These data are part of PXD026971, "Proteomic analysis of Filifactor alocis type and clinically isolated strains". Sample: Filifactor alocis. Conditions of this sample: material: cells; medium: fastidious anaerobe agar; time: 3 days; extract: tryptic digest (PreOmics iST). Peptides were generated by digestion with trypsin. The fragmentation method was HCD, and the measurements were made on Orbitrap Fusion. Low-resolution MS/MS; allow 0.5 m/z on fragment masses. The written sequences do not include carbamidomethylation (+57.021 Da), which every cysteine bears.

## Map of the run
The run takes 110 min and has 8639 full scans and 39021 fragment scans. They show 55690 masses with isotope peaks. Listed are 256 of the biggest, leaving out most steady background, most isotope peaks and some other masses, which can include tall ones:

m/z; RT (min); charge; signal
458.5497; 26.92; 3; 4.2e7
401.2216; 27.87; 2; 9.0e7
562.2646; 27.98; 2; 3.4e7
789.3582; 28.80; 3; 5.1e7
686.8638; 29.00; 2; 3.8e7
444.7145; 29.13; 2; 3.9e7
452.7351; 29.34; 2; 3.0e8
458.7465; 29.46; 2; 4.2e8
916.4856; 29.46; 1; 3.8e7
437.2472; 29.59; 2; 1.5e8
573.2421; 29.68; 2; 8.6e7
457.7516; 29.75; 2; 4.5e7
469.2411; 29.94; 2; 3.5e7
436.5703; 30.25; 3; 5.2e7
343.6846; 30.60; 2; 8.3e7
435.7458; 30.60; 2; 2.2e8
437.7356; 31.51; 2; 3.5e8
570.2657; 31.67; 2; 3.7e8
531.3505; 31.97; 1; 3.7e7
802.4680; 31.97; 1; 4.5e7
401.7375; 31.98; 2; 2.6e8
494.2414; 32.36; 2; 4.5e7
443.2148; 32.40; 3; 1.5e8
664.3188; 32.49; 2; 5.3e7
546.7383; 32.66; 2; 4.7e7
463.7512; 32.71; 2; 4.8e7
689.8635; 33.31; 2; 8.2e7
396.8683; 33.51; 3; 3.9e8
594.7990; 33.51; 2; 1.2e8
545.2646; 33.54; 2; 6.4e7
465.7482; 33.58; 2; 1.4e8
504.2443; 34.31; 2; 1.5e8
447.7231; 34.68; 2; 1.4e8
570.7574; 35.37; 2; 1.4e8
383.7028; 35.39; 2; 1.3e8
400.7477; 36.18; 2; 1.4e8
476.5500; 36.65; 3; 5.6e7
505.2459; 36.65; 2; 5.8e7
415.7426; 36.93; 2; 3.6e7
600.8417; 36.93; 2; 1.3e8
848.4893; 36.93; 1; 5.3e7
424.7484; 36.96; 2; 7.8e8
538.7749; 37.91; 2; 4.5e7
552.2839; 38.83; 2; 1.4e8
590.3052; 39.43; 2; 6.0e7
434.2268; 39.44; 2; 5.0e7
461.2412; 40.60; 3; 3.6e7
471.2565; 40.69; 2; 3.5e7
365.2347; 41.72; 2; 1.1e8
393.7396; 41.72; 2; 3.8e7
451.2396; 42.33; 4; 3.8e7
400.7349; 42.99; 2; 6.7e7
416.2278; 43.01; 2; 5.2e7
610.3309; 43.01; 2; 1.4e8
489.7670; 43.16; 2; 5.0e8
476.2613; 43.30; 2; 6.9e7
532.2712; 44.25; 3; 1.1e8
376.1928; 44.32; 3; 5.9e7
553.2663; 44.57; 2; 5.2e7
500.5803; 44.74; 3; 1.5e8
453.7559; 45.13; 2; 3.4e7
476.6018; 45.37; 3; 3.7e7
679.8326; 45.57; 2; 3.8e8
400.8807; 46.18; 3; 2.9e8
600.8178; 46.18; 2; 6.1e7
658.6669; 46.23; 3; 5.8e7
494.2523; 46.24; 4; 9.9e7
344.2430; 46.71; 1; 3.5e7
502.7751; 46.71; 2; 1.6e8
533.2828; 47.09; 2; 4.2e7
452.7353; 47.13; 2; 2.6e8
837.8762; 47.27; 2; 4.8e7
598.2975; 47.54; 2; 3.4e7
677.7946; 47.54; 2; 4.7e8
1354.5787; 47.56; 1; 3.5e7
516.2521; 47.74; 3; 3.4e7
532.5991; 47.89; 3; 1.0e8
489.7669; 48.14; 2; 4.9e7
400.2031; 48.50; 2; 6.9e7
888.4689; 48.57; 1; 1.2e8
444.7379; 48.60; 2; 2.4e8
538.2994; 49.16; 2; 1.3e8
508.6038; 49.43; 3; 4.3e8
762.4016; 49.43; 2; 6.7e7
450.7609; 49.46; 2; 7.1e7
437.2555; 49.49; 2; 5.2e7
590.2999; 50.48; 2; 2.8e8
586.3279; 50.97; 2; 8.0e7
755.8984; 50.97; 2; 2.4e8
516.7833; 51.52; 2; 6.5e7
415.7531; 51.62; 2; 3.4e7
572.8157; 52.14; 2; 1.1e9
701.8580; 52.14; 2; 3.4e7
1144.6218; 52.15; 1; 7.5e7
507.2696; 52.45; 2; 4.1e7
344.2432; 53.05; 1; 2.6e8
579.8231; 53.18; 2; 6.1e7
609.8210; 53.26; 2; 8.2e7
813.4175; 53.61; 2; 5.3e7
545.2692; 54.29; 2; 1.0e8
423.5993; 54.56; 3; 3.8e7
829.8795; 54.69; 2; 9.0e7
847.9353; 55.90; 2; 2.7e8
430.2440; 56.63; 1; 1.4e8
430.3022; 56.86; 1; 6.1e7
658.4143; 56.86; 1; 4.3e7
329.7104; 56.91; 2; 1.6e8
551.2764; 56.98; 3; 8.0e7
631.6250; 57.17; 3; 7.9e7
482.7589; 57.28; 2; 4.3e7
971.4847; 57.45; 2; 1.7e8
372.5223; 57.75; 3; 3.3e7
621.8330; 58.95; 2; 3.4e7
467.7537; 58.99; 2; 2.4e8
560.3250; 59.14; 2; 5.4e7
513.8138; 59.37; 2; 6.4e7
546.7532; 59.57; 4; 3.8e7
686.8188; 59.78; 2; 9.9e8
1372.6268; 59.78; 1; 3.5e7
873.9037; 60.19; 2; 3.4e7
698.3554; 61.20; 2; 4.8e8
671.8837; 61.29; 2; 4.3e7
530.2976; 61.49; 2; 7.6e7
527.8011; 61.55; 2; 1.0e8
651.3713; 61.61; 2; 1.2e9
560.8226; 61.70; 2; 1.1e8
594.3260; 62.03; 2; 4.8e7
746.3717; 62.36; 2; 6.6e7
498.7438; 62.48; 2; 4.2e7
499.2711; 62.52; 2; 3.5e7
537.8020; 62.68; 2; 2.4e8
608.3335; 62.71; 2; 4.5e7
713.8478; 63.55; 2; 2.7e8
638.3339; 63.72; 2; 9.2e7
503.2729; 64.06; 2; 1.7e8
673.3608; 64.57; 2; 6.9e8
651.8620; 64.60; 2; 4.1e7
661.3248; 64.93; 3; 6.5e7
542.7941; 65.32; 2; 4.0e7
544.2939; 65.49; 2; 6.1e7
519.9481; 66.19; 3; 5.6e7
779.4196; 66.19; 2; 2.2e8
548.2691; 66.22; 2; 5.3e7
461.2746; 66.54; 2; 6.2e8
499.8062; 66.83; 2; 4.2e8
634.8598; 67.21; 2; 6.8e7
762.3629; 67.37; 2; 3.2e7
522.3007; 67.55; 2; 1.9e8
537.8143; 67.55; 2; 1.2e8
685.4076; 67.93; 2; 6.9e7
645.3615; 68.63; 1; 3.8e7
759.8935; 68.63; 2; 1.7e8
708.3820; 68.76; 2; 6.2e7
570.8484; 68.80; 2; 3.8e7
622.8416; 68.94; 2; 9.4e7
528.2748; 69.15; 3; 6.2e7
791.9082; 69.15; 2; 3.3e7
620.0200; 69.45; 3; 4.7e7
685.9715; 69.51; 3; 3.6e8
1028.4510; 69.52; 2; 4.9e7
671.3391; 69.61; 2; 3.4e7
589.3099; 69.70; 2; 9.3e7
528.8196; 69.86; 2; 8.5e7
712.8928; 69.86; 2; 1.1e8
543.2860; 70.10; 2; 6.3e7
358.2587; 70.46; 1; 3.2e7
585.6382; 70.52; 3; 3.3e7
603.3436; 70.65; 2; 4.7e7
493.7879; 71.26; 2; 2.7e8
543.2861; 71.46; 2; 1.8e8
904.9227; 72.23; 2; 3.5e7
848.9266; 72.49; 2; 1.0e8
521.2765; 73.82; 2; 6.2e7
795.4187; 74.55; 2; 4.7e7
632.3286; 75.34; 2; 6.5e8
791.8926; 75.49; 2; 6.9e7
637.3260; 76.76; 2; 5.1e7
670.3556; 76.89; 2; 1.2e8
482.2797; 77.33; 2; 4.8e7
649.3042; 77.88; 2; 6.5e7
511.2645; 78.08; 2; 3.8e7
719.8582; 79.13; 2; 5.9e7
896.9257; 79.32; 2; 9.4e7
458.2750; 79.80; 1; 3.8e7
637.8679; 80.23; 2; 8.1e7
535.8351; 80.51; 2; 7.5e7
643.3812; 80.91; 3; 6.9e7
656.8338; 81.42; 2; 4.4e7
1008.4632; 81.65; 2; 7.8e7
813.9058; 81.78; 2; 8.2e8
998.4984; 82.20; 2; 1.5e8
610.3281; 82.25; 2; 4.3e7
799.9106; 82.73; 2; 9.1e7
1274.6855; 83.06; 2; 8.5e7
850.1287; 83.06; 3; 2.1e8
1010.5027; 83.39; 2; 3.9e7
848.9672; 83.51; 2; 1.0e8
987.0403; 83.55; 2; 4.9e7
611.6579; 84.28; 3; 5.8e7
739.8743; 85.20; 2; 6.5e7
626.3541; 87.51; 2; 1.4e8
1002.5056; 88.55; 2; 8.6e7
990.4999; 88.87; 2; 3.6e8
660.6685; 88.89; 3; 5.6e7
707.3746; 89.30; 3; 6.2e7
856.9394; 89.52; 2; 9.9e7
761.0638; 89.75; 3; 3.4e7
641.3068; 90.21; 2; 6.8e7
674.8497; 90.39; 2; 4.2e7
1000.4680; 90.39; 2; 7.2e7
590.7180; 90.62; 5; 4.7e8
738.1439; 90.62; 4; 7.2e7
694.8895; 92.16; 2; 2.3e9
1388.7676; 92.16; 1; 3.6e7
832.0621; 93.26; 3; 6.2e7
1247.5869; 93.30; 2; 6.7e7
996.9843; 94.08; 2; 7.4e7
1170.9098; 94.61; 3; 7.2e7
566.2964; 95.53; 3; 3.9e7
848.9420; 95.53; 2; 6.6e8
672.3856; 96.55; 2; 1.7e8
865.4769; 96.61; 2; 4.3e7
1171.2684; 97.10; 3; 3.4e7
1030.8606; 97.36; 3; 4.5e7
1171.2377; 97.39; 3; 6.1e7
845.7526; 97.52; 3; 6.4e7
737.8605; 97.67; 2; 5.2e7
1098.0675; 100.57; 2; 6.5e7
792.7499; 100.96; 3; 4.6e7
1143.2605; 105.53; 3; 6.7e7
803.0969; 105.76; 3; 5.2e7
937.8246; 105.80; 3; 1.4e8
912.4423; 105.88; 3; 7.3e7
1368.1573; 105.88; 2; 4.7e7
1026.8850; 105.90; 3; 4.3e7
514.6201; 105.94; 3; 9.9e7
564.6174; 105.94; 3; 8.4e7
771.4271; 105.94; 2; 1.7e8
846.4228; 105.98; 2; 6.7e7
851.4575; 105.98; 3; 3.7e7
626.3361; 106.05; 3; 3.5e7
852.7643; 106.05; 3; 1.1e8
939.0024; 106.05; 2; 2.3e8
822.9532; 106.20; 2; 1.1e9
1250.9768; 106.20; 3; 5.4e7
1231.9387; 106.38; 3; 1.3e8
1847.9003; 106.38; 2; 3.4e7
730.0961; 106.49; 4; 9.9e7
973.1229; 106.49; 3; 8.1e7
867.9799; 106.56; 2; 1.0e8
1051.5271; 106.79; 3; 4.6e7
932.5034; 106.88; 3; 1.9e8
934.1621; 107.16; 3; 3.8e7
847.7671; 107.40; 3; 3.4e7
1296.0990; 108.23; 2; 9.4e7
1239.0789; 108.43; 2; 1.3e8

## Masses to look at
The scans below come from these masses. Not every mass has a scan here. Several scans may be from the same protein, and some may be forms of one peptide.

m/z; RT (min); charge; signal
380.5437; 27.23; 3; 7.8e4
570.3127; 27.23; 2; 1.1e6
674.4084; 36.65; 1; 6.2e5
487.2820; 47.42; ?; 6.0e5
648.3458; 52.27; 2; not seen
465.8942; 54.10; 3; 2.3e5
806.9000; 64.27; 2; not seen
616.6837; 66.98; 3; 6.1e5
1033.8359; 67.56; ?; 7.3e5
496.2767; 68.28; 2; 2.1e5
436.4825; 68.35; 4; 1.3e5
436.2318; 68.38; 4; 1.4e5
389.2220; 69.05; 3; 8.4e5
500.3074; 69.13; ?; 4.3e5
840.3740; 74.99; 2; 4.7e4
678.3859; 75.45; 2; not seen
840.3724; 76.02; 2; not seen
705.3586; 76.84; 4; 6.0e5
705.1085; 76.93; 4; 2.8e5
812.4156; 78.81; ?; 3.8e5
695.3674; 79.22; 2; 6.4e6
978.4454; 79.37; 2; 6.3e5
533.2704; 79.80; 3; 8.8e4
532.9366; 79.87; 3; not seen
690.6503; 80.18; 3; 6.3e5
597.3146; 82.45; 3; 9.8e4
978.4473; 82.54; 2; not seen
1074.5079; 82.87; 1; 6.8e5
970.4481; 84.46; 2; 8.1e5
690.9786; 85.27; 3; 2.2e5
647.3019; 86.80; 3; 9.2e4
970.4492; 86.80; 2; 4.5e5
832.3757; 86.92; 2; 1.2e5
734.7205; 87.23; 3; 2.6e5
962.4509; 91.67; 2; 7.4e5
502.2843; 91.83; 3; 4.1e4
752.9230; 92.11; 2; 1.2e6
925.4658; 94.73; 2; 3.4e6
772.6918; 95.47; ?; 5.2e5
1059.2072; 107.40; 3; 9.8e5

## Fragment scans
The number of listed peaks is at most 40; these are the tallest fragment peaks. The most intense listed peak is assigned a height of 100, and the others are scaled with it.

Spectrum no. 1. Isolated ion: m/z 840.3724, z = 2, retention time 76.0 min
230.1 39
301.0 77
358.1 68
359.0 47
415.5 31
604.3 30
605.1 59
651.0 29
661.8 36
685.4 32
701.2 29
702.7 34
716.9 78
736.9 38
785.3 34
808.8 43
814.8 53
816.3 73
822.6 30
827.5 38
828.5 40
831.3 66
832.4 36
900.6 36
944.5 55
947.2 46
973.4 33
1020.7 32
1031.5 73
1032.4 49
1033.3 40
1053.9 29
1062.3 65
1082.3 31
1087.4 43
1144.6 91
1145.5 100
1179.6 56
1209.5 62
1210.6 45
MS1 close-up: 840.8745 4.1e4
Best match: DNQIM(+15.99)DMDINDALR, high
Matched peaks:
| m/z | ion |
|---|---|
| 230.1 | b2 |
| 358.1 | b3 |
| 605.1 | y10²⁺ |
| 661.8 | y11²⁺ |
| 701.2 | y6 |
| 816.3 | y7 |
| 831.3 | prec-H2O²⁺ |
| 947.2 | y8 |
| 1062.3 | y9 |
| 1209.5 | y10 |
| 1210.6 | y10 iso1 |

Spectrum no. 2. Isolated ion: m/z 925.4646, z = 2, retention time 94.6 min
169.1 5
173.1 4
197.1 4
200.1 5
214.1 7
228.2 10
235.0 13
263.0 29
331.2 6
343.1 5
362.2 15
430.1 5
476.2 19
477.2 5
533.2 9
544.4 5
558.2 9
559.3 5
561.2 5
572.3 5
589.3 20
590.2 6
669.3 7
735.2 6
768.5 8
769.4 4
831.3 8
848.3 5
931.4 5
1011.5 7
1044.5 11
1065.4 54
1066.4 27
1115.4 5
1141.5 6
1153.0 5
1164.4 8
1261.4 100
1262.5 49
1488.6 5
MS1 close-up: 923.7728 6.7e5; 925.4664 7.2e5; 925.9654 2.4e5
Best match: DFVNLPVPEDYTEIAK, high
Matched peaks:
| m/z | ion |
|---|---|
| 200.1 | y2-H2O |
| 235.0 | a2 |
| 263.0 | b2 |
| 331.2 | y3 |
| 362.2 | b3 |
| 476.2 | b4 |
| 477.2 | b4 iso1 |
| 533.2 | y9²⁺ |
| 544.4 | y5-NH3 |
| 572.3 | b5-NH3 |
| 589.3 | b5 |
| 590.2 | b5 iso1 |
| 669.3 | b6-NH3 |
| 768.5 | b7-NH3 |
| 769.4 | b7-NH3 iso1 |
| 1011.5 | b9 |
| 1065.4 | y9 |
| 1066.4 | y9 iso1 |
| 1164.4 | y10 |
| 1261.4 | y11 |
| 1262.5 | y11 iso1 |
| 1488.6 | y13 |

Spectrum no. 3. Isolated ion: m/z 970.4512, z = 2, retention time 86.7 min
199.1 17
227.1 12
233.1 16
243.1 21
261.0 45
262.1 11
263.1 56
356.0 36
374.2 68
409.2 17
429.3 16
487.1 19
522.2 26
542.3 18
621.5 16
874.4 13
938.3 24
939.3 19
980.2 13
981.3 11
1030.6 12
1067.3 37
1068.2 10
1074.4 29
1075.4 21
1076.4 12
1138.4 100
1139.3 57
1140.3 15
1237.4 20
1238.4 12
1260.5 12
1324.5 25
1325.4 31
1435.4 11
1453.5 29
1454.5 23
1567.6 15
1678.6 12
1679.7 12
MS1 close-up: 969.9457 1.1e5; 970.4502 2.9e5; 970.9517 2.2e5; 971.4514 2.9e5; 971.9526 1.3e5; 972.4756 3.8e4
Best match: EMLLESVAESDDVLM(+15.99)DK, high
Matched peaks:
| m/z | ion |
|---|---|
| 233.1 | a2 |
| 243.1 | b2-H2O |
| 261.0 | b2 |
| 356.0 | b3-H2O |
| 374.2 | b3 |
| 409.2 | y3 |
| 487.1 | b4 |
| 522.2 | y4 |
| 621.5 | y5 |
| 938.3 | y8 |
| 1067.3 | y9 |
| 1068.2 | y9 iso1 |
| 1138.4 | y10 |
| 1139.3 | y10 iso1 |
| 1237.4 | y11 |
| 1238.4 | y11 iso1 |
| 1324.5 | y12 |
| 1435.4 | y13-H2O |
| 1453.5 | y13 |
| 1454.5 | y13 iso1 |
| 1678.6 | b15 |

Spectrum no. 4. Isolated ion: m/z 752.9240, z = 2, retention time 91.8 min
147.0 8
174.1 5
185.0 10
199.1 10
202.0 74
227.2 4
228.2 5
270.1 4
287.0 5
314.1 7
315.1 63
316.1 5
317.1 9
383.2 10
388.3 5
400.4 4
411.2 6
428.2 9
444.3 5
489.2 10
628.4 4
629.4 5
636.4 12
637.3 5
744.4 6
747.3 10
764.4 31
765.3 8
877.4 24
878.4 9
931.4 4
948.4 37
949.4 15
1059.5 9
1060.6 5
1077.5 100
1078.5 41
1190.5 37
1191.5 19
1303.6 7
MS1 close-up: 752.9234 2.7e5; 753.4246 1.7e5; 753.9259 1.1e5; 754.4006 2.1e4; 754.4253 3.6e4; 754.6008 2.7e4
Best match: SNLIEAIQFTAGLK, high
Matched peaks:
| m/z | ion |
|---|---|
| 147.0 | y1 |
| 174.1 | a2 |
| 185.0 | b2-NH3 |
| 202.0 | b2 |
| 287.0 | a3 |
| 315.1 | b3 |
| 317.1 | y3 |
| 383.2 | y7²⁺ |
| 388.3 | y4 |
| 411.2 | b4-NH3 |
| 428.2 | b4 |
| 489.2 | y5 |
| 628.4 | b6 |
| 636.4 | y6 |
| 637.3 | y6 iso1 |
| 747.3 | y7-NH3 |
| 764.4 | y7 |
| 765.3 | y7 iso1 |
| 877.4 | y8 |
| 878.4 | y8 iso1 |
| 931.4 | y9-NH3 |
| 948.4 | y9 |
| 949.4 | y9 iso1 |
| 1059.5 | y10-H2O |
| 1060.6 | y10-H2O iso1 |
| 1077.5 | y10 |
| 1078.5 | y10 iso1 |
| 1190.5 | y11 |
| 1191.5 | y11 iso1 |
| 1303.6 | y12 |

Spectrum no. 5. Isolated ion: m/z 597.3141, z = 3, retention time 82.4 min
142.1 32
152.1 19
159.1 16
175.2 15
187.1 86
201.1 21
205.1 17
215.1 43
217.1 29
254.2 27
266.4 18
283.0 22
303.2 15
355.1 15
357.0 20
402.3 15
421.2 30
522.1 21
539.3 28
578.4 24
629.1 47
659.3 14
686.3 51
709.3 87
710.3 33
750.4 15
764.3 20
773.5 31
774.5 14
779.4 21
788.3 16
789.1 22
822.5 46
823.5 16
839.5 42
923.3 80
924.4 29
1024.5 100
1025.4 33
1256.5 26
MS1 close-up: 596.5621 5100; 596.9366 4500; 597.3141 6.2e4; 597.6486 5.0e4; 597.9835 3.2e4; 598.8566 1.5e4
Best match: LTGFDTMTTILGHVQR, high
Matched peaks:
| m/z | ion |
|---|---|
| 152.1 | y2²⁺ |
| 175.2 | y1 |
| 187.1 | a2 |
| 215.1 | b2 |
| 254.2 | b3-H2O |
| 303.2 | y2 |
| 355.1 | y6²⁺ |
| 402.3 | y3 |
| 522.1 | y4-NH3 |
| 539.3 | y4 |
| 578.4 | y10²⁺ |
| 629.1 | y11²⁺ |
| 686.3 | y12²⁺ |
| 709.3 | y6 |
| 710.3 | y6 iso1 |
| 779.4 | y14-H2O²⁺ |
| 788.3 | y14²⁺ |
| 822.5 | y7 |
| 823.5 | y7 iso1 |
| 923.3 | y8 |
| 924.4 | y8 iso1 |
| 1024.5 | y9 |
| 1025.4 | y9 iso1 |
| 1256.5 | y11 |

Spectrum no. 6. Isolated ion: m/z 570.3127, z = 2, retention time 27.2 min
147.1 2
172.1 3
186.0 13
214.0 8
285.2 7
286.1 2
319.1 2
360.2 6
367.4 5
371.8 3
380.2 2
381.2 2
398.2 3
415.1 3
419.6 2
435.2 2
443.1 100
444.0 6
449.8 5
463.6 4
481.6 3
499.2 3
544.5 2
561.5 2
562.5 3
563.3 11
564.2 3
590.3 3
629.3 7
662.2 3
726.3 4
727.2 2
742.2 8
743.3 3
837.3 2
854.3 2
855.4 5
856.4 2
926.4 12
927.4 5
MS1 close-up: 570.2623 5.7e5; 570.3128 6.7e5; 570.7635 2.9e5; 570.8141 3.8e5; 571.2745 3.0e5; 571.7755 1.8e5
Best match: NVAILGHSGSGK, high
Matched peaks:
| m/z | ion |
|---|---|
| 147.1 | y1 |
| 186.0 | a2 or y2-H2O |
| 214.0 | b2 |
| 285.2 | b3 |
| 371.8 | y8²⁺ |
| 380.2 | b4-H2O |
| 398.2 | b4 |
| 435.2 | y5 |
| 629.3 | y7 |
| 855.4 | y9 |
| 856.4 | y9 iso1 |
| 926.4 | y10 |
| 927.4 | y10 iso1 |

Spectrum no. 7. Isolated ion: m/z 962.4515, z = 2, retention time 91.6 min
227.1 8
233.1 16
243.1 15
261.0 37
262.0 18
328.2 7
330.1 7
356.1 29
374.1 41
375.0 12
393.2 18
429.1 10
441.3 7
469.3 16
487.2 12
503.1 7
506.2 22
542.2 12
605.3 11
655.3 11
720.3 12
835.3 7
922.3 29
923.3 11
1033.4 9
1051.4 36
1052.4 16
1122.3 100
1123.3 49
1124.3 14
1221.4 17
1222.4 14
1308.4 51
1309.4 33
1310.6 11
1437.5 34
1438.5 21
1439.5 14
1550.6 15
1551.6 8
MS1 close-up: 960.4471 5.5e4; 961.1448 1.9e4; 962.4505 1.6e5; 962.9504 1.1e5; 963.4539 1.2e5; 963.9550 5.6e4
Compared with scan 3, the neutral mass is about 16.00 Da lighter. Recurring here: scan 3's b2, b3 and b4. Shifted by that mass: that scan's y3 to 393.2, y4 to 506.2, y5 to 605.3, y8 to 922.3, y9 to 1051.4.
Best match: EMLLESVAESDDVLMDK, high
Matched peaks:
| m/z | ion |
|---|---|
| 233.1 | a2 |
| 243.1 | b2-H2O |
| 261.0 | b2 |
| 262.0 | y2 |
| 356.1 | b3-H2O |
| 374.1 | b3 |
| 375.0 | b3 iso1 |
| 393.2 | y3 |
| 469.3 | b4-H2O |
| 487.2 | b4 |
| 506.2 | y4 |
| 605.3 | y5 |
| 655.3 | y12²⁺ |
| 720.3 | y6 |
| 835.3 | y7 |
| 922.3 | y8 |
| 923.3 | y8 iso1 |
| 1033.4 | y9-H2O |
| 1051.4 | y9 |
| 1052.4 | y9 iso1 |
| 1122.3 | y10 |
| 1123.3 | y10 iso1 |
| 1221.4 | y11 |
| 1222.4 | y11 iso1 |
| 1308.4 | y12 |
| 1309.4 | y12 iso1 |
| 1437.5 | y13 |
| 1438.5 | y13 iso1 |
| 1550.6 | y14 |
| 1551.6 | y14 iso1 |

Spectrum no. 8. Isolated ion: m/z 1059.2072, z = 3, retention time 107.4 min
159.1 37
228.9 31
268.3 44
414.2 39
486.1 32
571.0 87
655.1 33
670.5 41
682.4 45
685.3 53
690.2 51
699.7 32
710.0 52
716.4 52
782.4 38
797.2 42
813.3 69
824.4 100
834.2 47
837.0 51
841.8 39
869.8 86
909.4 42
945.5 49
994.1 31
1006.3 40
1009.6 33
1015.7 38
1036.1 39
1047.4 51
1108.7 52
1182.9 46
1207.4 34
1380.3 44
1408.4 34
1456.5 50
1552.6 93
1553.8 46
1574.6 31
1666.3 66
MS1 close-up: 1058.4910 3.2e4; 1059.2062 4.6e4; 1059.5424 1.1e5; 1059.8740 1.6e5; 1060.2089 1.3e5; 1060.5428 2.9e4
Best match: none found

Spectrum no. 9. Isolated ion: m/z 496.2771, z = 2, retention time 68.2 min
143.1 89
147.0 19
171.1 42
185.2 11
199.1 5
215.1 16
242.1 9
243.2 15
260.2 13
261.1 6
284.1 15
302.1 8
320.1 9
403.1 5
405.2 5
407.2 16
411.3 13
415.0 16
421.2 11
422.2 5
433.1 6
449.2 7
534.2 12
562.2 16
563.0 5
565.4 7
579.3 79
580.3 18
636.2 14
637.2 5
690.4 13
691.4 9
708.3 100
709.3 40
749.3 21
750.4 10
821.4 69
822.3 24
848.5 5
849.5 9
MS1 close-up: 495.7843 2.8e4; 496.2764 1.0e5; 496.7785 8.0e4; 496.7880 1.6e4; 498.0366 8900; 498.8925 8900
Best match: GLIEGDFIK, high
Matched peaks:
| m/z | ion |
|---|---|
| 143.1 | a2 |
| 147.0 | y1 |
| 171.1 | b2 |
| 242.1 | y2-H2O |
| 243.2 | y2-NH3 |
| 260.2 | y2 |
| 284.1 | b3 |
| 407.2 | y3 |
| 411.3 | y7²⁺ |
| 562.2 | y5-NH3 |
| 579.3 | y5 |
| 580.3 | y5 iso1 |
| 690.4 | y6-H2O |
| 708.3 | y6 |
| 709.3 | y6 iso1 |
| 821.4 | y7 |
| 822.3 | y7 iso1 |

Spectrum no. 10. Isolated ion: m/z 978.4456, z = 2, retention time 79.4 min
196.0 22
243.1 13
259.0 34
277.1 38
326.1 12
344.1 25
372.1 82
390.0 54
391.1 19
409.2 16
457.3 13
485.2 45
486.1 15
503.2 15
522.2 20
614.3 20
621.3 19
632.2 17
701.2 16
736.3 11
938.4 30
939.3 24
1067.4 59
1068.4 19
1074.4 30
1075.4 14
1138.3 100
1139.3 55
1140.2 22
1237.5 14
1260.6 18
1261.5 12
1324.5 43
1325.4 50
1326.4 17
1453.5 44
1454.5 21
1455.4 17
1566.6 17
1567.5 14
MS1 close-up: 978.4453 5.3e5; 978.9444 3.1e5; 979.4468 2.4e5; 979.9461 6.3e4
Relative to scan 3, this peptide measures about 15.99 Da heavier. Recurring here: that scan's y4, y5, y8, y9, y10, y11, y12 and y13. Shifted by that mass: scan 3's b2 to 277.1, b3 to 390.0, b4 to 503.2.
Best match: EM(+15.99)LLESVAESDDVLM(+15.99)DK, high
Matched peaks:
| m/z | ion |
|---|---|
| 259.0 | b2-H2O |
| 277.1 | b2 |
| 372.1 | b3-H2O |
| 390.0 | b3 |
| 409.2 | y3 |
| 485.2 | b4-H2O |
| 486.1 | b4-H2O iso1 |
| 503.2 | b4 |
| 522.2 | y4 |
| 614.3 | b5-H2O |
| 621.3 | y5 |
| 632.2 | b5 |
| 701.2 | b6-H2O |
| 736.3 | y6 |
| 938.4 | y8 |
| 1067.4 | y9 |
| 1068.4 | y9 iso1 |
| 1138.3 | y10 |
| 1139.3 | y10 iso1 |
| 1237.5 | y11 |
| 1324.5 | y12 |
| 1453.5 | y13 |
| 1454.5 | y13 iso1 |
| 1566.6 | y14 |
| 1567.5 | y14 iso1 |

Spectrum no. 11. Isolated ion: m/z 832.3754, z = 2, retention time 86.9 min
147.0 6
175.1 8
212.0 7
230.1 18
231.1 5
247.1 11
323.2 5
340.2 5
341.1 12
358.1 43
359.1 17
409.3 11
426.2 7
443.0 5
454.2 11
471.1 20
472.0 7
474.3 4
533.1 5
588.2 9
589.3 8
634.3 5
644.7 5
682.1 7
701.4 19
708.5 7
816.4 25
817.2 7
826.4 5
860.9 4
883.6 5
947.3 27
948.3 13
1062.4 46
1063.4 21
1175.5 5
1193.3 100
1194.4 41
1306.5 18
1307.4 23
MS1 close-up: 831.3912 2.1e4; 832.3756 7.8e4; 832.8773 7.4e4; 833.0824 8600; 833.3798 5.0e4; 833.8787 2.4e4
Against scan 1, this peptide measures about 15.99 Da lighter. The peaks in common include scan 1's b2, b3, y6, y7, y8 and y9. Moved by the same mass: scan 1's y10 to 1193.3.
Best match: DNQIMDMDINDALR, high
Matched peaks:
| m/z | ion |
|---|---|
| 175.1 | y1 |
| 212.0 | b2-H2O |
| 230.1 | b2 |
| 340.2 | b3-H2O |
| 341.1 | b3-NH3 |
| 358.1 | b3 |
| 359.1 | y3 |
| 454.2 | b4-NH3 |
| 471.1 | b4 |
| 472.0 | b4 iso1 |
| 588.2 | y5 |
| 644.7 | y11-H2O²⁺ |
| 701.4 | y6 |
| 816.4 | y7 |
| 817.2 | y7 iso1 |
| 947.3 | y8 |
| 948.3 | y8 iso1 |
| 1062.4 | y9 |
| 1063.4 | y9 iso1 |
| 1175.5 | y10-H2O |
| 1193.3 | y10 |
| 1194.4 | y10 iso1 |
| 1306.5 | y11 |

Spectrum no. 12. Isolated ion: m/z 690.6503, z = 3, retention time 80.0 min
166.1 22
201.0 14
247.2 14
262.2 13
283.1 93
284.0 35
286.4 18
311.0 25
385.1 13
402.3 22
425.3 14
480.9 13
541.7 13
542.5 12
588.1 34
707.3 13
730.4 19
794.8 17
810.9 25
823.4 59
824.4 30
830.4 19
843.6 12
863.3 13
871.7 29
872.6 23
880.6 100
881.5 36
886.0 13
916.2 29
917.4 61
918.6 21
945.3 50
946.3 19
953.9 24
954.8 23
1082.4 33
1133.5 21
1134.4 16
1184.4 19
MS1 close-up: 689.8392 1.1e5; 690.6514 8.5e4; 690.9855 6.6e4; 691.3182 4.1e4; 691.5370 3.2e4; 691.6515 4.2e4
Best match: YFNGEEFTHDEIWGGLR, high
Matched peaks:
| m/z | ion |
|---|---|
| 283.1 | a2 |
| 311.0 | b2 |
| 385.1 | y4-NH3 |
| 541.7 | y9²⁺ |
| 588.1 | y5 |
| 730.4 | y12²⁺ |
| 794.8 | y13²⁺ |
| 823.4 | y14²⁺ |
| 830.4 | y7 |
| 863.3 | b14²⁺ |
| 880.6 | y15²⁺ |
| 945.3 | y8 |
| 946.3 | y8 iso1 |
| 953.9 | y16²⁺ |
| 1082.4 | y9 |

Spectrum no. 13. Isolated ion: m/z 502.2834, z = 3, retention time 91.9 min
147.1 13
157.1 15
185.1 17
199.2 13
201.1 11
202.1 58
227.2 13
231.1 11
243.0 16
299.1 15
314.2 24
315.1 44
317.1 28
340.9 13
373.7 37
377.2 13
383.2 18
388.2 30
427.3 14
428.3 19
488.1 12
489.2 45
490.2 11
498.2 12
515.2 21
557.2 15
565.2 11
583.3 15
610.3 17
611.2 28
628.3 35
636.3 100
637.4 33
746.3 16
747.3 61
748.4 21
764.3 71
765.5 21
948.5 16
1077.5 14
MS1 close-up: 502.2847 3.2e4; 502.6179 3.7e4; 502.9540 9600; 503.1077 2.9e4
The same neutral mass as scan 4, at another charge and at about the same time. Shared peaks include scan 4's y3, y4, y5, y6, y7, y7²⁺, y9 and y10.
Best match: SNLIEAIQFTAGLK, high
Matched peaks:
| m/z | ion |
|---|---|
| 147.1 | y1 |
| 202.1 | b2 |
| 299.1 | y3-H2O |
| 315.1 | b3 |
| 317.1 | y3 |
| 373.7 | y7-H2O²⁺ |
| 383.2 | y7²⁺ |
| 388.2 | y4 |
| 428.3 | b4 |
| 489.2 | y5 |
| 490.2 | y5 iso1 |
| 557.2 | b5 |
| 610.3 | b6-H2O |
| 611.2 | b6-NH3 |
| 628.3 | b6 |
| 636.3 | y6 |
| 637.4 | y6 iso1 |
| 746.3 | y7-H2O |
| 747.3 | y7-NH3 |
| 748.4 | y7-NH3 iso1 |
| 764.3 | y7 |
| 765.5 | y7 iso1 |
| 948.5 | y9 |
| 1077.5 | y10 |

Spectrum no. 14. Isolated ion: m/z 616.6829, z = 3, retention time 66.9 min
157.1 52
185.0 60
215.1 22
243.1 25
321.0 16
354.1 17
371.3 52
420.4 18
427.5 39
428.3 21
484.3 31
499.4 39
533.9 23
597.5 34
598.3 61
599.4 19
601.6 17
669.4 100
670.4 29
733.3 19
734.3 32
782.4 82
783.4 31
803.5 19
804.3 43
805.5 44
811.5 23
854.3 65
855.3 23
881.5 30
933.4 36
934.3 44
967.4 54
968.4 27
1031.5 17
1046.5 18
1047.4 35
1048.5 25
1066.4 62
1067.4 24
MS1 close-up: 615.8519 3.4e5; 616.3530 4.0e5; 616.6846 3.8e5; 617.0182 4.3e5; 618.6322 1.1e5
Best match: ELDRNPEIVIAVQPVR, high
Matched peaks:
| m/z | ion |
|---|---|
| 157.1 | y1-H2O |
| 215.1 | a2 |
| 243.1 | b2 |
| 354.1 | y3-NH3 or b6-H2O²⁺ |
| 371.3 | y3 |
| 484.3 | b8²⁺ |
| 499.4 | y4 |
| 533.9 | b9²⁺ |
| 598.3 | y5 |
| 599.4 | y5 iso1 |
| 669.4 | y6 |
| 670.4 | y6 iso1 |
| 782.4 | y7 |
| 783.4 | y7 iso1 |
| 803.5 | y14²⁺ |
| 854.3 | b7 |
| 855.3 | b7 iso1 |
| 881.5 | y8 |
| 967.4 | b8 |
| 968.4 | b8 iso1 |
| 1066.4 | b9 |
| 1067.4 | b9 iso1 |

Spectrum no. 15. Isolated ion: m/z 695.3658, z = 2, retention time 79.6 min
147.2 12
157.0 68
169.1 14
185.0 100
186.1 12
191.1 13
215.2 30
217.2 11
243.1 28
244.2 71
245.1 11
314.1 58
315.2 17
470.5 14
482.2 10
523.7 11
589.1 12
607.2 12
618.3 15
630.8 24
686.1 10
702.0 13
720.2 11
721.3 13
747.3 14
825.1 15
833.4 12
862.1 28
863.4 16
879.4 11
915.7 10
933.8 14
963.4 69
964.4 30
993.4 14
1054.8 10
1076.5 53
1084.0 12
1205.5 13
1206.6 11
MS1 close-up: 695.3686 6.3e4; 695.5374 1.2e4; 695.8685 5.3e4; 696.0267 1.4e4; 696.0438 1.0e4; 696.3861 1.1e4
Best match: ALEITDEFNIPK, high
Matched peaks:
| m/z | ion |
|---|---|
| 147.2 | y1 |
| 157.0 | a2 |
| 185.0 | b2 |
| 244.2 | y2 |
| 314.1 | b3 |
| 482.2 | y8²⁺ |
| 618.3 | y5 |
| 747.3 | y6 |
| 963.4 | y8 |
| 964.4 | y8 iso1 |
| 1076.5 | y9 |
| 1205.5 | y10 |
| 1206.6 | y10 iso1 |

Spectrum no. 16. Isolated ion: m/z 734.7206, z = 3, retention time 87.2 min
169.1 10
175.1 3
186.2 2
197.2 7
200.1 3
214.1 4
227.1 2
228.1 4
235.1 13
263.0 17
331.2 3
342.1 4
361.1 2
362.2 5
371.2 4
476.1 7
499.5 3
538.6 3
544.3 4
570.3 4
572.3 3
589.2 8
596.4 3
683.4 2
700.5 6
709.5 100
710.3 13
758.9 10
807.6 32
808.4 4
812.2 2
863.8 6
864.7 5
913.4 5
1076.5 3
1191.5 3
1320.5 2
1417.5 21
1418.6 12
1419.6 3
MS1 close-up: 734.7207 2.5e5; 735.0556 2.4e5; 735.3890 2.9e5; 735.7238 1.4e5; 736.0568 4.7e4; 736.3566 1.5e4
Compared with scan 2, the neutral mass is about 352.23 Da heavier. Shared peaks include that scan's b2, b3, b4 and b5. Shifted by that mass, divided by the ion's charge: scan 2's y3 to 683.4 (y6 here), y9 to 1417.5 (y12 here), y9²⁺ to 709.5 (y12²⁺ here).
Best match: DFVNLPVPEDYTEIAKPVR, high
Matched peaks:
| m/z | ion |
|---|---|
| 175.1 | y1 |
| 186.2 | y3²⁺ |
| 235.1 | a2 |
| 263.0 | b2 |
| 342.1 | y6²⁺ |
| 362.2 | b3 |
| 371.2 | y3 |
| 476.1 | b4 |
| 570.3 | y5 |
| 572.3 | b5-NH3 |
| 589.2 | b5 |
| 596.4 | y10²⁺ |
| 683.4 | y6 |
| 709.5 | y12²⁺ |
| 758.9 | y13²⁺ |
| 807.6 | y14²⁺ |
| 863.8 | y15²⁺ |
| 913.4 | y8 |
| 1076.5 | y9 |
| 1191.5 | y10 |
| 1320.5 | y11 |
| 1417.5 | y12 |
| 1418.6 | y12 iso1 |

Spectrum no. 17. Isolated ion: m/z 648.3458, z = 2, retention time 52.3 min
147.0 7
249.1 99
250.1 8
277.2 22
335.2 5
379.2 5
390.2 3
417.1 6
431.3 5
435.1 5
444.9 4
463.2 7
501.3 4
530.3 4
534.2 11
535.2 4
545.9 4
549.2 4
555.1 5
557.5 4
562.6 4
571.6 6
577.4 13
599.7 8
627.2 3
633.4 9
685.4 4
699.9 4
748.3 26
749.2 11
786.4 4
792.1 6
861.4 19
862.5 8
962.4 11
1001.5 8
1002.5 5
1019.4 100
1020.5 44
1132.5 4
Best match: YIGTIDVAQTSK, high
Matched peaks:
| m/z | ion |
|---|---|
| 147.0 | y1 |
| 249.1 | a2 |
| 277.2 | b2 |
| 335.2 | y3 |
| 417.1 | b4-H2O |
| 431.3 | y8²⁺ |
| 435.1 | b4 |
| 463.2 | y4 |
| 530.3 | b5-H2O |
| 534.2 | y5 |
| 535.2 | y5 iso1 |
| 633.4 | y6 |
| 748.3 | y7 |
| 749.2 | y7 iso1 |
| 861.4 | y8 |
| 862.5 | y8 iso1 |
| 962.4 | y9 |
| 1001.5 | y10-H2O |
| 1019.4 | y10 |
| 1020.5 | y10 iso1 |

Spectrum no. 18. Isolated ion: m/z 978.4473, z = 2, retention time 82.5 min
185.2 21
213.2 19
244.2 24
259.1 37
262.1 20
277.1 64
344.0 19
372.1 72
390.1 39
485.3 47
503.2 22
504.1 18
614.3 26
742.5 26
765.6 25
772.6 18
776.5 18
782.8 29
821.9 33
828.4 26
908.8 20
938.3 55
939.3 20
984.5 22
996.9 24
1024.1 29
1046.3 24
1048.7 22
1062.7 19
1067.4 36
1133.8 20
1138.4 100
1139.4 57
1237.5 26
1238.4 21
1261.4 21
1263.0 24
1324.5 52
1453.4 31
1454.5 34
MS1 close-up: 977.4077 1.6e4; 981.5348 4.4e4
The same precursor as scan 10, but 3 min later. The peaks in common include scan 10's b3, b4, y8, y9, y10, y11, y12 and y13.
Best match: EM(+15.99)LLESVAESDDVLM(+15.99)DK, high
Matched peaks:
| m/z | ion |
|---|---|
| 259.1 | b2-H2O |
| 262.1 | y2 |
| 277.1 | b2 |
| 372.1 | b3-H2O |
| 390.1 | b3 |
| 485.3 | b4-H2O |
| 503.2 | b4 |
| 614.3 | b5-H2O |
| 938.3 | y8 |
| 939.3 | y8 iso1 |
| 1067.4 | y9 |
| 1138.4 | y10 |
| 1139.4 | y10 iso1 |
| 1237.5 | y11 |
| 1238.4 | y11 iso1 |
| 1324.5 | y12 |
| 1453.4 | y13 |
| 1454.5 | y13 iso1 |

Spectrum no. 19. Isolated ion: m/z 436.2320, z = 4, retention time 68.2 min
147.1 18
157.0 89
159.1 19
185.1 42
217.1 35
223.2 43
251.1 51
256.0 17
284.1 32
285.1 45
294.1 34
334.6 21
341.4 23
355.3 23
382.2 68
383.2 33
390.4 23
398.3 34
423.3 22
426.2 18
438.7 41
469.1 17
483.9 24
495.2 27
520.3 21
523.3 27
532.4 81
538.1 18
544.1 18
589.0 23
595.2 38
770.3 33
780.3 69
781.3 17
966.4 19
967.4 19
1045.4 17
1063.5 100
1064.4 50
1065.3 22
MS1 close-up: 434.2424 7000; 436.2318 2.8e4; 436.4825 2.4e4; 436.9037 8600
Best match: IAPFHIPWGKGDEFK, high
Matched peaks:
| m/z | ion |
|---|---|
| 147.1 | y1 |
| 157.0 | a2 |
| 159.1 | W immonium |
| 185.1 | b2 |
| 284.1 | b5²⁺ |
| 294.1 | y2 |
| 355.3 | y9³⁺ |
| 390.4 | y7²⁺ |
| 423.3 | y3 |
| 438.7 | y11³⁺ |
| 483.9 | y8²⁺ or b13³⁺ |
| 523.3 | y9-H2O²⁺ |
| 532.4 | y9²⁺ |
| 589.0 | y10²⁺ |
| 595.2 | y5 |
| 780.3 | y7 |
| 781.3 | y7 iso1 |
| 966.4 | y8 |
| 1063.5 | y9 |
| 1064.4 | y9 iso1 |

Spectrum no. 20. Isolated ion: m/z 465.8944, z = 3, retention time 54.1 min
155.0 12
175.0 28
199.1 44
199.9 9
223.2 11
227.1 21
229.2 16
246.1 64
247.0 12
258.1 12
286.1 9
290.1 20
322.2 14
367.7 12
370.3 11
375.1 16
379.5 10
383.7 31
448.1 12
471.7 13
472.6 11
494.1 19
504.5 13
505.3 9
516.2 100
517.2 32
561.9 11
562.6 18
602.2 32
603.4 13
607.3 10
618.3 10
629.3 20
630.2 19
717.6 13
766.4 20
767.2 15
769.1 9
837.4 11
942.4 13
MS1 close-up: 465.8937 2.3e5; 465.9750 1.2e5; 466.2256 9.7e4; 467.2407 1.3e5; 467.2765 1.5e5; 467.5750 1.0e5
Best match: CLDGLAHIPEDR, high
Matched peaks:
| m/z | ion |
|---|---|
| 175.0 | y1 |
| 246.1 | a2 |
| 290.1 | y2 |
| 383.7 | y6²⁺ |
| 504.5 | y9²⁺ |
| 516.2 | y4 |
| 517.2 | y4 iso1 |
| 561.9 | y10²⁺ |
| 602.2 | b11-H2O²⁺ |
| 618.3 | y11²⁺ |
| 629.3 | y5 |
| 766.4 | y6 |
| 837.4 | y7 |

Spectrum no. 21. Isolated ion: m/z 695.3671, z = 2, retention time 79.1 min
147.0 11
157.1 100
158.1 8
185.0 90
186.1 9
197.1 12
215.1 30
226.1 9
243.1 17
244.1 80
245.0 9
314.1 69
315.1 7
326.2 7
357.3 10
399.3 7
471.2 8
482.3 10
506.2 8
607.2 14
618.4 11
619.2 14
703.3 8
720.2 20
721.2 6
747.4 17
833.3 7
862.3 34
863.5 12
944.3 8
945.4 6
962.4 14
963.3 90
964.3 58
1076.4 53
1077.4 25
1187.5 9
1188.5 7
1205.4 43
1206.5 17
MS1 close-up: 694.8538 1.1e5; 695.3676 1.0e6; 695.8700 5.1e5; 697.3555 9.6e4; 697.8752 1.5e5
The same precursor as scan 15 and at about the same time. The peaks in common include that scan's y1, y2, y5, y6, y8, y8²⁺, y9 and y10.
Best match: ALEITDEFNIPK, high
Matched peaks:
| m/z | ion |
|---|---|
| 147.0 | y1 |
| 157.1 | a2 |
| 185.0 | b2 |
| 226.1 | y2-H2O |
| 244.1 | y2 |
| 314.1 | b3 |
| 357.3 | y3 |
| 399.3 | a4 |
| 471.2 | y4 |
| 482.3 | y8²⁺ |
| 618.4 | y5 |
| 747.4 | y6 |
| 862.3 | y7 |
| 863.5 | y7 iso1 |
| 963.3 | y8 |
| 964.3 | y8 iso1 |
| 1076.4 | y9 |
| 1077.4 | y9 iso1 |
| 1187.5 | y10-H2O |
| 1205.4 | y10 |
| 1206.5 | y10 iso1 |

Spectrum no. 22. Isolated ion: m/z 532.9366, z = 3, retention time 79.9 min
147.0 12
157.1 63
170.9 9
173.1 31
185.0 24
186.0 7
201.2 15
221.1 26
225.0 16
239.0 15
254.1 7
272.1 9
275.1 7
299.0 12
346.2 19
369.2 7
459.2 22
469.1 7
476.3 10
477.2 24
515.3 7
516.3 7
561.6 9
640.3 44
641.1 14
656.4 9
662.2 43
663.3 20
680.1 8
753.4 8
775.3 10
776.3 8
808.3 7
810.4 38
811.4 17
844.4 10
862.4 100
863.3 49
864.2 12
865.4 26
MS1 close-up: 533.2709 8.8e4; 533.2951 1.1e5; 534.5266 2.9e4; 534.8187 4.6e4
Best match: NTTVEELGLYMAGAK, high
Matched peaks:
| m/z | ion |
|---|---|
| 147.0 | y1 |
| 239.0 | y5²⁺ |
| 275.1 | y3 |
| 299.0 | b3-H2O |
| 346.2 | y4 |
| 459.2 | y5-H2O |
| 477.2 | y5 |
| 640.3 | y6 |
| 662.2 | b12²⁺ |
| 753.4 | y7 |
| 810.4 | y8 |
| 811.4 | y8 iso1 |
| 844.4 | b8 |

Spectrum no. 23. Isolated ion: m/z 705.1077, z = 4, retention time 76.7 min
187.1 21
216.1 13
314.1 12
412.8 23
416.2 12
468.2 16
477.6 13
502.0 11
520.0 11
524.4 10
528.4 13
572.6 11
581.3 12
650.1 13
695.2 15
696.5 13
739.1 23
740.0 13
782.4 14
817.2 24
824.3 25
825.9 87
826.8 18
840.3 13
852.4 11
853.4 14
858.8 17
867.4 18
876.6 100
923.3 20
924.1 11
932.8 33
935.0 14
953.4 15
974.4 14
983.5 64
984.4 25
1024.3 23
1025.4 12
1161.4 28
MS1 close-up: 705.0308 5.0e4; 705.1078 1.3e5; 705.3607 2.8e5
Best match: ISKPTDPITLTSSMALHTVEYNENR, fairly high
Matched peaks:
| m/z | ion |
|---|---|
| 412.8 | y6²⁺ |
| 581.3 | y9²⁺ |
| 695.2 | y5 |
| 739.1 | y12²⁺ |
| 782.4 | y13²⁺ |
| 824.3 | y6 |
| 825.9 | y14²⁺ |
| 852.4 | b8 |
| 876.6 | y15²⁺ |
| 923.3 | y7 |
| 924.1 | y7 iso1 |
| 932.8 | y16²⁺ |
| 953.4 | b9 |
| 974.4 | y17-H2O²⁺ |
| 983.5 | y17²⁺ |
| 1024.3 | y8 |
| 1025.4 | y8 iso1 |
| 1161.4 | y9 |

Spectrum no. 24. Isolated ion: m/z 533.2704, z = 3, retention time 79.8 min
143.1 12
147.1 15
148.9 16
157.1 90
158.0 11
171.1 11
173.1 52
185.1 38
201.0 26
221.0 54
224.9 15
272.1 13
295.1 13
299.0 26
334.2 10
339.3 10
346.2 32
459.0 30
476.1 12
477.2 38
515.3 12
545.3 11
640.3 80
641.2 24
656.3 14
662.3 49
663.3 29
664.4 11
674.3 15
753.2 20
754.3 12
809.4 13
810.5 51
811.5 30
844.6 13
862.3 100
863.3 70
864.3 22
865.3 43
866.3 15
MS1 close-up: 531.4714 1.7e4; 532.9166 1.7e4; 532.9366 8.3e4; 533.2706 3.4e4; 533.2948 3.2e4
Best match: NTTVEELGLYMAGAK at M+1, high
Matched peaks:
| m/z | ion |
|---|---|
| 147.1 | y1 |
| 299.0 | b3-H2O |
| 346.2 | y4 |
| 477.2 | y5 |
| 545.3 | b5 |
| 640.3 | y6 |
| 641.2 | y6 iso1 |
| 656.3 | b6-H2O |
| 662.3 | b12²⁺ |
| 674.3 | b6 |
| 753.2 | y7 |
| 754.3 | y7 iso1 |
| 810.5 | y8 |
| 811.5 | y8 iso1 |

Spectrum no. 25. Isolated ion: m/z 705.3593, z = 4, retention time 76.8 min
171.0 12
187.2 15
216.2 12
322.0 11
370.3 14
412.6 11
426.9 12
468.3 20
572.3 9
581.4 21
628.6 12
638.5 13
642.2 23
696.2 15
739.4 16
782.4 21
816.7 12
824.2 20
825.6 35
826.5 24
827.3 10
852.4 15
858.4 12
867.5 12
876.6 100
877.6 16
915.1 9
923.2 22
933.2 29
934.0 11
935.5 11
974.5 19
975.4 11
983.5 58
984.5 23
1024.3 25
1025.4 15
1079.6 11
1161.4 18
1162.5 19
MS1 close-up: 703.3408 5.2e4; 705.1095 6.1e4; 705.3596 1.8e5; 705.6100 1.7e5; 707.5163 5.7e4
Best match: ISKPTDPITLTSSMALHTVEYNENR at M+1, fairly high
Matched peaks:
| m/z | ion |
|---|---|
| 322.0 | b6²⁺ |
| 370.3 | b7²⁺ |
| 412.6 | y6²⁺ |
| 426.9 | b8²⁺ |
| 581.4 | y9²⁺ |
| 642.2 | b6 |
| 782.4 | y13²⁺ |
| 816.7 | y14-H2O²⁺ |
| 824.2 | y6 |
| 825.6 | y14²⁺ |
| 852.4 | b8 |
| 876.6 | y15²⁺ |
| 923.2 | y7 |
| 933.2 | y16²⁺ |
| 935.5 | b9-H2O |
| 974.5 | y17-H2O²⁺ |
| 983.5 | y17²⁺ |
| 1024.3 | y8 |
| 1025.4 | y8 iso1 |
| 1079.6 | y19-H2O²⁺ |
| 1161.4 | y9 |

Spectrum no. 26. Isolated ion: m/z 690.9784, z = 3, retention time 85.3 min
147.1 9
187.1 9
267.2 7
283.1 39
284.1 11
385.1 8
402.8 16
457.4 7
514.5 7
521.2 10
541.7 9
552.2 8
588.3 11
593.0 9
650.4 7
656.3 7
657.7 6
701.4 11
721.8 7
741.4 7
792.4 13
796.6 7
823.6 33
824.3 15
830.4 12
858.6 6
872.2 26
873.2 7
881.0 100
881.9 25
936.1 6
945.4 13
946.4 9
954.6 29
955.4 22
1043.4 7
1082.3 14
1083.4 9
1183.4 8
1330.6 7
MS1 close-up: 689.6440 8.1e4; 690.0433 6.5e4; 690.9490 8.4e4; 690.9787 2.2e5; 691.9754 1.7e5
Compared with scan 12, the neutral mass is about 0.98 Da heavier. Recurring here: scan 12's y5, y7, y8, y9²⁺, y14²⁺ and y15²⁺.
Best match: YFN(+0.98)GEEFTHDEIWGGLR, fairly high
Matched peaks:
| m/z | ion |
|---|---|
| 283.1 | a2 |
| 385.1 | y4-NH3 |
| 541.7 | y9²⁺ |
| 588.3 | y5 |
| 701.4 | y6 |
| 741.4 | b6 |
| 823.6 | y14²⁺ |
| 830.4 | y7 |
| 881.0 | y15²⁺ |
| 945.4 | y8 |
| 946.4 | y8 iso1 |
| 954.6 | y16²⁺ |
| 1330.6 | y11 |

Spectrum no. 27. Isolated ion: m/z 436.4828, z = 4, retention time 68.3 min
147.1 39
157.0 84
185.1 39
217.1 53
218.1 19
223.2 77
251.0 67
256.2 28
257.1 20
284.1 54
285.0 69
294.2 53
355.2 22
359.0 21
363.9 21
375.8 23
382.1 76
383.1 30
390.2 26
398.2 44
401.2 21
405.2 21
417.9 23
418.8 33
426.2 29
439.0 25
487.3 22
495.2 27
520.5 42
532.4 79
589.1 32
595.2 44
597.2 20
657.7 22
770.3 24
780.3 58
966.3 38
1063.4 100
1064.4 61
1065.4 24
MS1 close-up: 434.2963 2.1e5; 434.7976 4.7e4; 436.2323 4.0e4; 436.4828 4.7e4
Best match: IAPFHIPWGKGDEFK at M+1, high
Matched peaks:
| m/z | ion |
|---|---|
| 147.1 | y1 |
| 157.0 | a2 |
| 185.1 | b2 |
| 284.1 | b5²⁺ |
| 294.2 | y2 |
| 355.2 | y9³⁺ |
| 401.2 | a4 |
| 405.2 | y3-H2O |
| 532.4 | y9²⁺ |
| 589.1 | y10²⁺ |
| 595.2 | y5 |
| 657.7 | y11²⁺ |
| 770.3 | y13-H2O²⁺ |
| 780.3 | y7 |
| 966.3 | y8 |
| 1063.4 | y9 |
| 1064.4 | y9 iso1 |

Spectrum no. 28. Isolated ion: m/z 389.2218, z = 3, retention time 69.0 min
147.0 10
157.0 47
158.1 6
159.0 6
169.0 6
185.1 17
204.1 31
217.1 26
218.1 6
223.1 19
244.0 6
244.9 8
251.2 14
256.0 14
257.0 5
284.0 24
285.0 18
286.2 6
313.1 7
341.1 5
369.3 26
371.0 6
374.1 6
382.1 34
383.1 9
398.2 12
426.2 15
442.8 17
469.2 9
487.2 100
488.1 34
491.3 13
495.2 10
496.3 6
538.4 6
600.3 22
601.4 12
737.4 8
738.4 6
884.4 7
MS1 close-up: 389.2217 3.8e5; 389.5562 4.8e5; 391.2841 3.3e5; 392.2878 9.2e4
Against scan 19, this peptide measures about 576.26 Da lighter. The peaks in common include that scan's b2, b5²⁺ and y1. Shifted by that mass, divided by the ion's charge: scan 19's y7 to 204.1 (y2 here), y9 to 487.2 (y4 here), y9²⁺ to 244.0 (y4²⁺ here).
Best match: IAPFHIPWGK, high
Matched peaks:
| m/z | ion |
|---|---|
| 147.0 | y1 |
| 157.0 | a2 |
| 185.1 | b2 |
| 204.1 | y2 |
| 244.0 | y4²⁺ |
| 284.0 | b5²⁺ |
| 369.3 | y6²⁺ |
| 442.8 | y7²⁺ |
| 469.2 | y4-H2O |
| 487.2 | y4 |
| 488.1 | y4 iso1 |
| 491.3 | y8²⁺ |
| 600.3 | y5 |
| 737.4 | y6 |
| 884.4 | y7 |

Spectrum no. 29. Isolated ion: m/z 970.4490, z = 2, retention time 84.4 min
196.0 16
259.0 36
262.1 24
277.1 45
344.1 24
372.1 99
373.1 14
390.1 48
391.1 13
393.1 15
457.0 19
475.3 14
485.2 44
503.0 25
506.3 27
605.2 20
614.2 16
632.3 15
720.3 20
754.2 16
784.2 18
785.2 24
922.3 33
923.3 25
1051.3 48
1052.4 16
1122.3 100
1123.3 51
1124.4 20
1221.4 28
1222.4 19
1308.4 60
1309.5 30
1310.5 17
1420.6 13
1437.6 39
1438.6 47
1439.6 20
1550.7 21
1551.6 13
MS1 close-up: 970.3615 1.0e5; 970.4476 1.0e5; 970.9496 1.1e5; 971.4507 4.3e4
Against scan 10, the neutral mass is about 15.99 Da lighter. The peaks in common include that scan's b2, b3, b4 and b5. Moved by the same mass: scan 10's y3 to 393.1, y4 to 506.3, y5 to 605.2, y6 to 720.3, y8 to 922.3.
Best match: EM(+15.99)LLESVAESDDVLMDK, high
Matched peaks:
| m/z | ion |
|---|---|
| 259.0 | b2-H2O |
| 262.1 | y2 |
| 277.1 | b2 |
| 372.1 | b3-H2O |
| 373.1 | b3-H2O iso1 |
| 390.1 | b3 |
| 391.1 | b3 iso1 |
| 393.1 | y3 |
| 475.3 | a4 |
| 485.2 | b4-H2O |
| 503.0 | b4 |
| 506.3 | y4 |
| 605.2 | y5 |
| 614.2 | b5-H2O |
| 632.3 | b5 |
| 720.3 | y6 |
| 922.3 | y8 |
| 923.3 | y8 iso1 |
| 1051.3 | y9 |
| 1052.4 | y9 iso1 |
| 1122.3 | y10 |
| 1123.3 | y10 iso1 |
| 1221.4 | y11 |
| 1222.4 | y11 iso1 |
| 1308.4 | y12 |
| 1309.5 | y12 iso1 |
| 1420.6 | y13-NH3 |
| 1437.6 | y13 |
| 1550.7 | y14 |
| 1551.6 | y14 iso1 |

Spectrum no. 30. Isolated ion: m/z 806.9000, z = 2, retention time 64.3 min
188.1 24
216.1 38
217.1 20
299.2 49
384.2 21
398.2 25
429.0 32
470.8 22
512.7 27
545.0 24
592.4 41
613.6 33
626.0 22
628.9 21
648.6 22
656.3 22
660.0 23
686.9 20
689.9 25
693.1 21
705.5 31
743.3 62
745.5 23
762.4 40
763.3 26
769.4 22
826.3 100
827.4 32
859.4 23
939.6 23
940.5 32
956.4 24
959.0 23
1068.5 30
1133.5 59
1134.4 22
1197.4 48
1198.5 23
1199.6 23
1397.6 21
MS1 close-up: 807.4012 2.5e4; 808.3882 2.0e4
Against scan 22, this peptide measures about 16.00 Da heavier. Moved by the same mass: scan 22's y6 to 656.3, y7 to 769.4, y8 to 826.3.
Best match: NTTVEELGLYM(+15.99)AGAK, high
Matched peaks:
| m/z | ion |
|---|---|
| 188.1 | a2 |
| 216.1 | b2 |
| 299.2 | b3-H2O |
| 398.2 | b4-H2O |
| 545.0 | b5 |
| 648.6 | y12²⁺ |
| 656.3 | y6 |
| 769.4 | y7 |
| 826.3 | y8 |
| 827.4 | y8 iso1 |
| 939.6 | y9 or b9-H2O |
| 1068.5 | y10 |
| 1197.4 | y11 |
| 1198.5 | y11 iso1 |
| 1397.6 | y13 |

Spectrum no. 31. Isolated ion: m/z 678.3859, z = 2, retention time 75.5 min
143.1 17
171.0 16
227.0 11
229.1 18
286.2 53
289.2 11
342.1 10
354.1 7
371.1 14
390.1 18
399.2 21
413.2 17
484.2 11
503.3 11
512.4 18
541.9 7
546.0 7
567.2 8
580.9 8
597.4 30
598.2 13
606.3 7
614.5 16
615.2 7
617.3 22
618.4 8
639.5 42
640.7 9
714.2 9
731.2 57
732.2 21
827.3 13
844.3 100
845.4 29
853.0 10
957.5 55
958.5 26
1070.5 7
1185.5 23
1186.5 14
Best match: AVDLLLNNITNR, high
Matched peaks:
| m/z | ion |
|---|---|
| 143.1 | a2 |
| 171.0 | b2 |
| 286.2 | b3 |
| 289.2 | y2 |
| 371.1 | a4 |
| 390.1 | y3 |
| 399.2 | b4 |
| 484.2 | a5 |
| 503.3 | y4 |
| 512.4 | b5 |
| 617.3 | y5 |
| 618.4 | y5 iso1 |
| 714.2 | y6-NH3 |
| 731.2 | y6 |
| 732.2 | y6 iso1 |
| 827.3 | y7-NH3 |
| 844.3 | y7 |
| 845.4 | y7 iso1 |
| 957.5 | y8 |
| 958.5 | y8 iso1 |
| 1070.5 | y9 |
| 1185.5 | y10 |
| 1186.5 | y10 iso1 |

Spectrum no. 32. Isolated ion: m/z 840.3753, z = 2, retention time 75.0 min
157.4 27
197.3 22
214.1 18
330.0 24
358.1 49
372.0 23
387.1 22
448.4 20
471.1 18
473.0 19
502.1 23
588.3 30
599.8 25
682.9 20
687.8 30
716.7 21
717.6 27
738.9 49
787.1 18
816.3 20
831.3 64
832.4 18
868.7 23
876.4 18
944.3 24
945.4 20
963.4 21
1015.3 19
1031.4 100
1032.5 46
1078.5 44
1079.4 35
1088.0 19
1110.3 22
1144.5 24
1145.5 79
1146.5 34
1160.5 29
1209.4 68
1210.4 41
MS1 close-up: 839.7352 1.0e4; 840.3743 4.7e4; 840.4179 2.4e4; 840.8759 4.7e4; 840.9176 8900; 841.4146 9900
Same precursor as scan 1. A modification may sit on another residue here, which would move the fragments between the two sites. Shared peaks include that scan's b3, y7 and y10.
Best match: DNQIMDM(+15.99)DINDALR, fairly high
Matched peaks:
| m/z | ion |
|---|---|
| 358.1 | b3 |
| 471.1 | b4 |
| 588.3 | y5 |
| 816.3 | y7 |
| 831.3 | prec-H2O²⁺ |
| 963.4 | y8 |
| 1078.5 | y9 |
| 1079.4 | y9 iso1 |
| 1209.4 | y10 |
| 1210.4 | y10 iso1 |

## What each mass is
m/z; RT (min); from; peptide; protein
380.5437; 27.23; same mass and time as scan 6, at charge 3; NVAILGHSGSGK; Translation elongation factor G (D6GQW0)
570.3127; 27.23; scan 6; NVAILGHSGSGK; Translation elongation factor G (D6GQW0)
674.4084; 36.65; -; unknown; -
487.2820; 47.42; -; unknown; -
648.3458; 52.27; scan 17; YIGTIDVAQTSK; ABC transporter, ATP-binding protein (D6GQN8)
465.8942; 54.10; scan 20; CLDGLAHIPEDR; ABC transporter, ATP-binding protein (D6GQN8)
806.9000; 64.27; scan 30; NTTVEELGLYM(+15.99)AGAK; ABC transporter, ATP-binding protein (D6GQN8)
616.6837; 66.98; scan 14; ELDRNPEIVIAVQPVR; ABC transporter, ATP-binding protein (D6GQN8)
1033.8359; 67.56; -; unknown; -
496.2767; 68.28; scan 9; GLIEGDFIK; pfkA
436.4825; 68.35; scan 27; IAPFHIPWGKGDEFK at M+1; Translation elongation factor G (D6GQW0)
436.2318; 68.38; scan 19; IAPFHIPWGKGDEFK; Translation elongation factor G (D6GQW0)
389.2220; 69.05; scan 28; IAPFHIPWGK; Translation elongation factor G (D6GQW0)
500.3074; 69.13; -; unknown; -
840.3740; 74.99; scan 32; DNQIMDM(+15.99)DINDALR; pfkA
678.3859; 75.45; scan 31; AVDLLLNNITNR; pfkA
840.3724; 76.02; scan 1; DNQIM(+15.99)DMDINDALR; pfkA
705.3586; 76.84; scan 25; ISKPTDPITLTSSMALHTVEYNENR at M+1; Translation elongation factor G (D6GQW0)
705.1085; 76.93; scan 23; ISKPTDPITLTSSMALHTVEYNENR; Translation elongation factor G (D6GQW0)
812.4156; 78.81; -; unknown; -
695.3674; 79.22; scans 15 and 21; ALEITDEFNIPK; Translation elongation factor G (D6GQW0)
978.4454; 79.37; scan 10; EM(+15.99)LLESVAESDDVLM(+15.99)DK; Translation elongation factor G (D6GQW0)
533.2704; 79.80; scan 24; NTTVEELGLYMAGAK at M+1; ABC transporter, ATP-binding protein (D6GQN8)
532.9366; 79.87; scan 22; NTTVEELGLYMAGAK; ABC transporter, ATP-binding protein (D6GQN8)
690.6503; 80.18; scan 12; YFNGEEFTHDEIWGGLR; Translation elongation factor G (D6GQW0)
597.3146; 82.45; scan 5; LTGFDTMTTILGHVQR; pfkA
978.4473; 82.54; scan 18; EM(+15.99)LLESVAESDDVLM(+15.99)DK; Translation elongation factor G (D6GQW0)
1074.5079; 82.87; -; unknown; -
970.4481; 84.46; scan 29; EM(+15.99)LLESVAESDDVLMDK; Translation elongation factor G (D6GQW0)
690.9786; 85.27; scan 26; YFN(+0.98)GEEFTHDEIWGGLR; Translation elongation factor G (D6GQW0)
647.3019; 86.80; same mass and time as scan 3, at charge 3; EMLLESVAESDDVLM(+15.99)DK; Translation elongation factor G (D6GQW0)
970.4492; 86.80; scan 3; EMLLESVAESDDVLM(+15.99)DK; Translation elongation factor G (D6GQW0)
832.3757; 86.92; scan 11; DNQIMDMDINDALR; pfkA
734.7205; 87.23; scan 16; DFVNLPVPEDYTEIAKPVR; Translation elongation factor G (D6GQW0)
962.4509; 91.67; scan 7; EMLLESVAESDDVLMDK; Translation elongation factor G (D6GQW0)
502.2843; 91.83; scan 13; SNLIEAIQFTAGLK; Translation elongation factor G (D6GQW0)
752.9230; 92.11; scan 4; SNLIEAIQFTAGLK; Translation elongation factor G (D6GQW0)
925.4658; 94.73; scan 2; DFVNLPVPEDYTEIAK; Translation elongation factor G (D6GQW0)
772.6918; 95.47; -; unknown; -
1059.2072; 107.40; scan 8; unknown; -

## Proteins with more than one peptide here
- Scans 1, 5, 9, 11, 31 and 32: 4 peptides of ATP-dependent 6-phosphofructokinase (pfkA, D6GS30). These scans cover residues 43-51, 238-253, 272-283 and 289-302 of its 320 residues.
- Scans 2, 3, 4, 6, 7, 10, 12, 13, 15, 16, 18, 19, 21, 23, 25, 26, 27, 28 and 29: 10 peptides of Translation elongation factor G (HMPREF0389_01086, D6GQW0). These scans cover residues 11-36, 39-63, 106-117, 146-160 and 177-229 of its 661 residues.
- Scans 14, 17, 20, 22, 24 and 30: 4 peptides of ABC transporter, ATP-binding protein (HMPREF0389_01013, D6GQN8). These scans cover residues 218-229, 330-341, 416-431 and 488-502 of its 509 residues.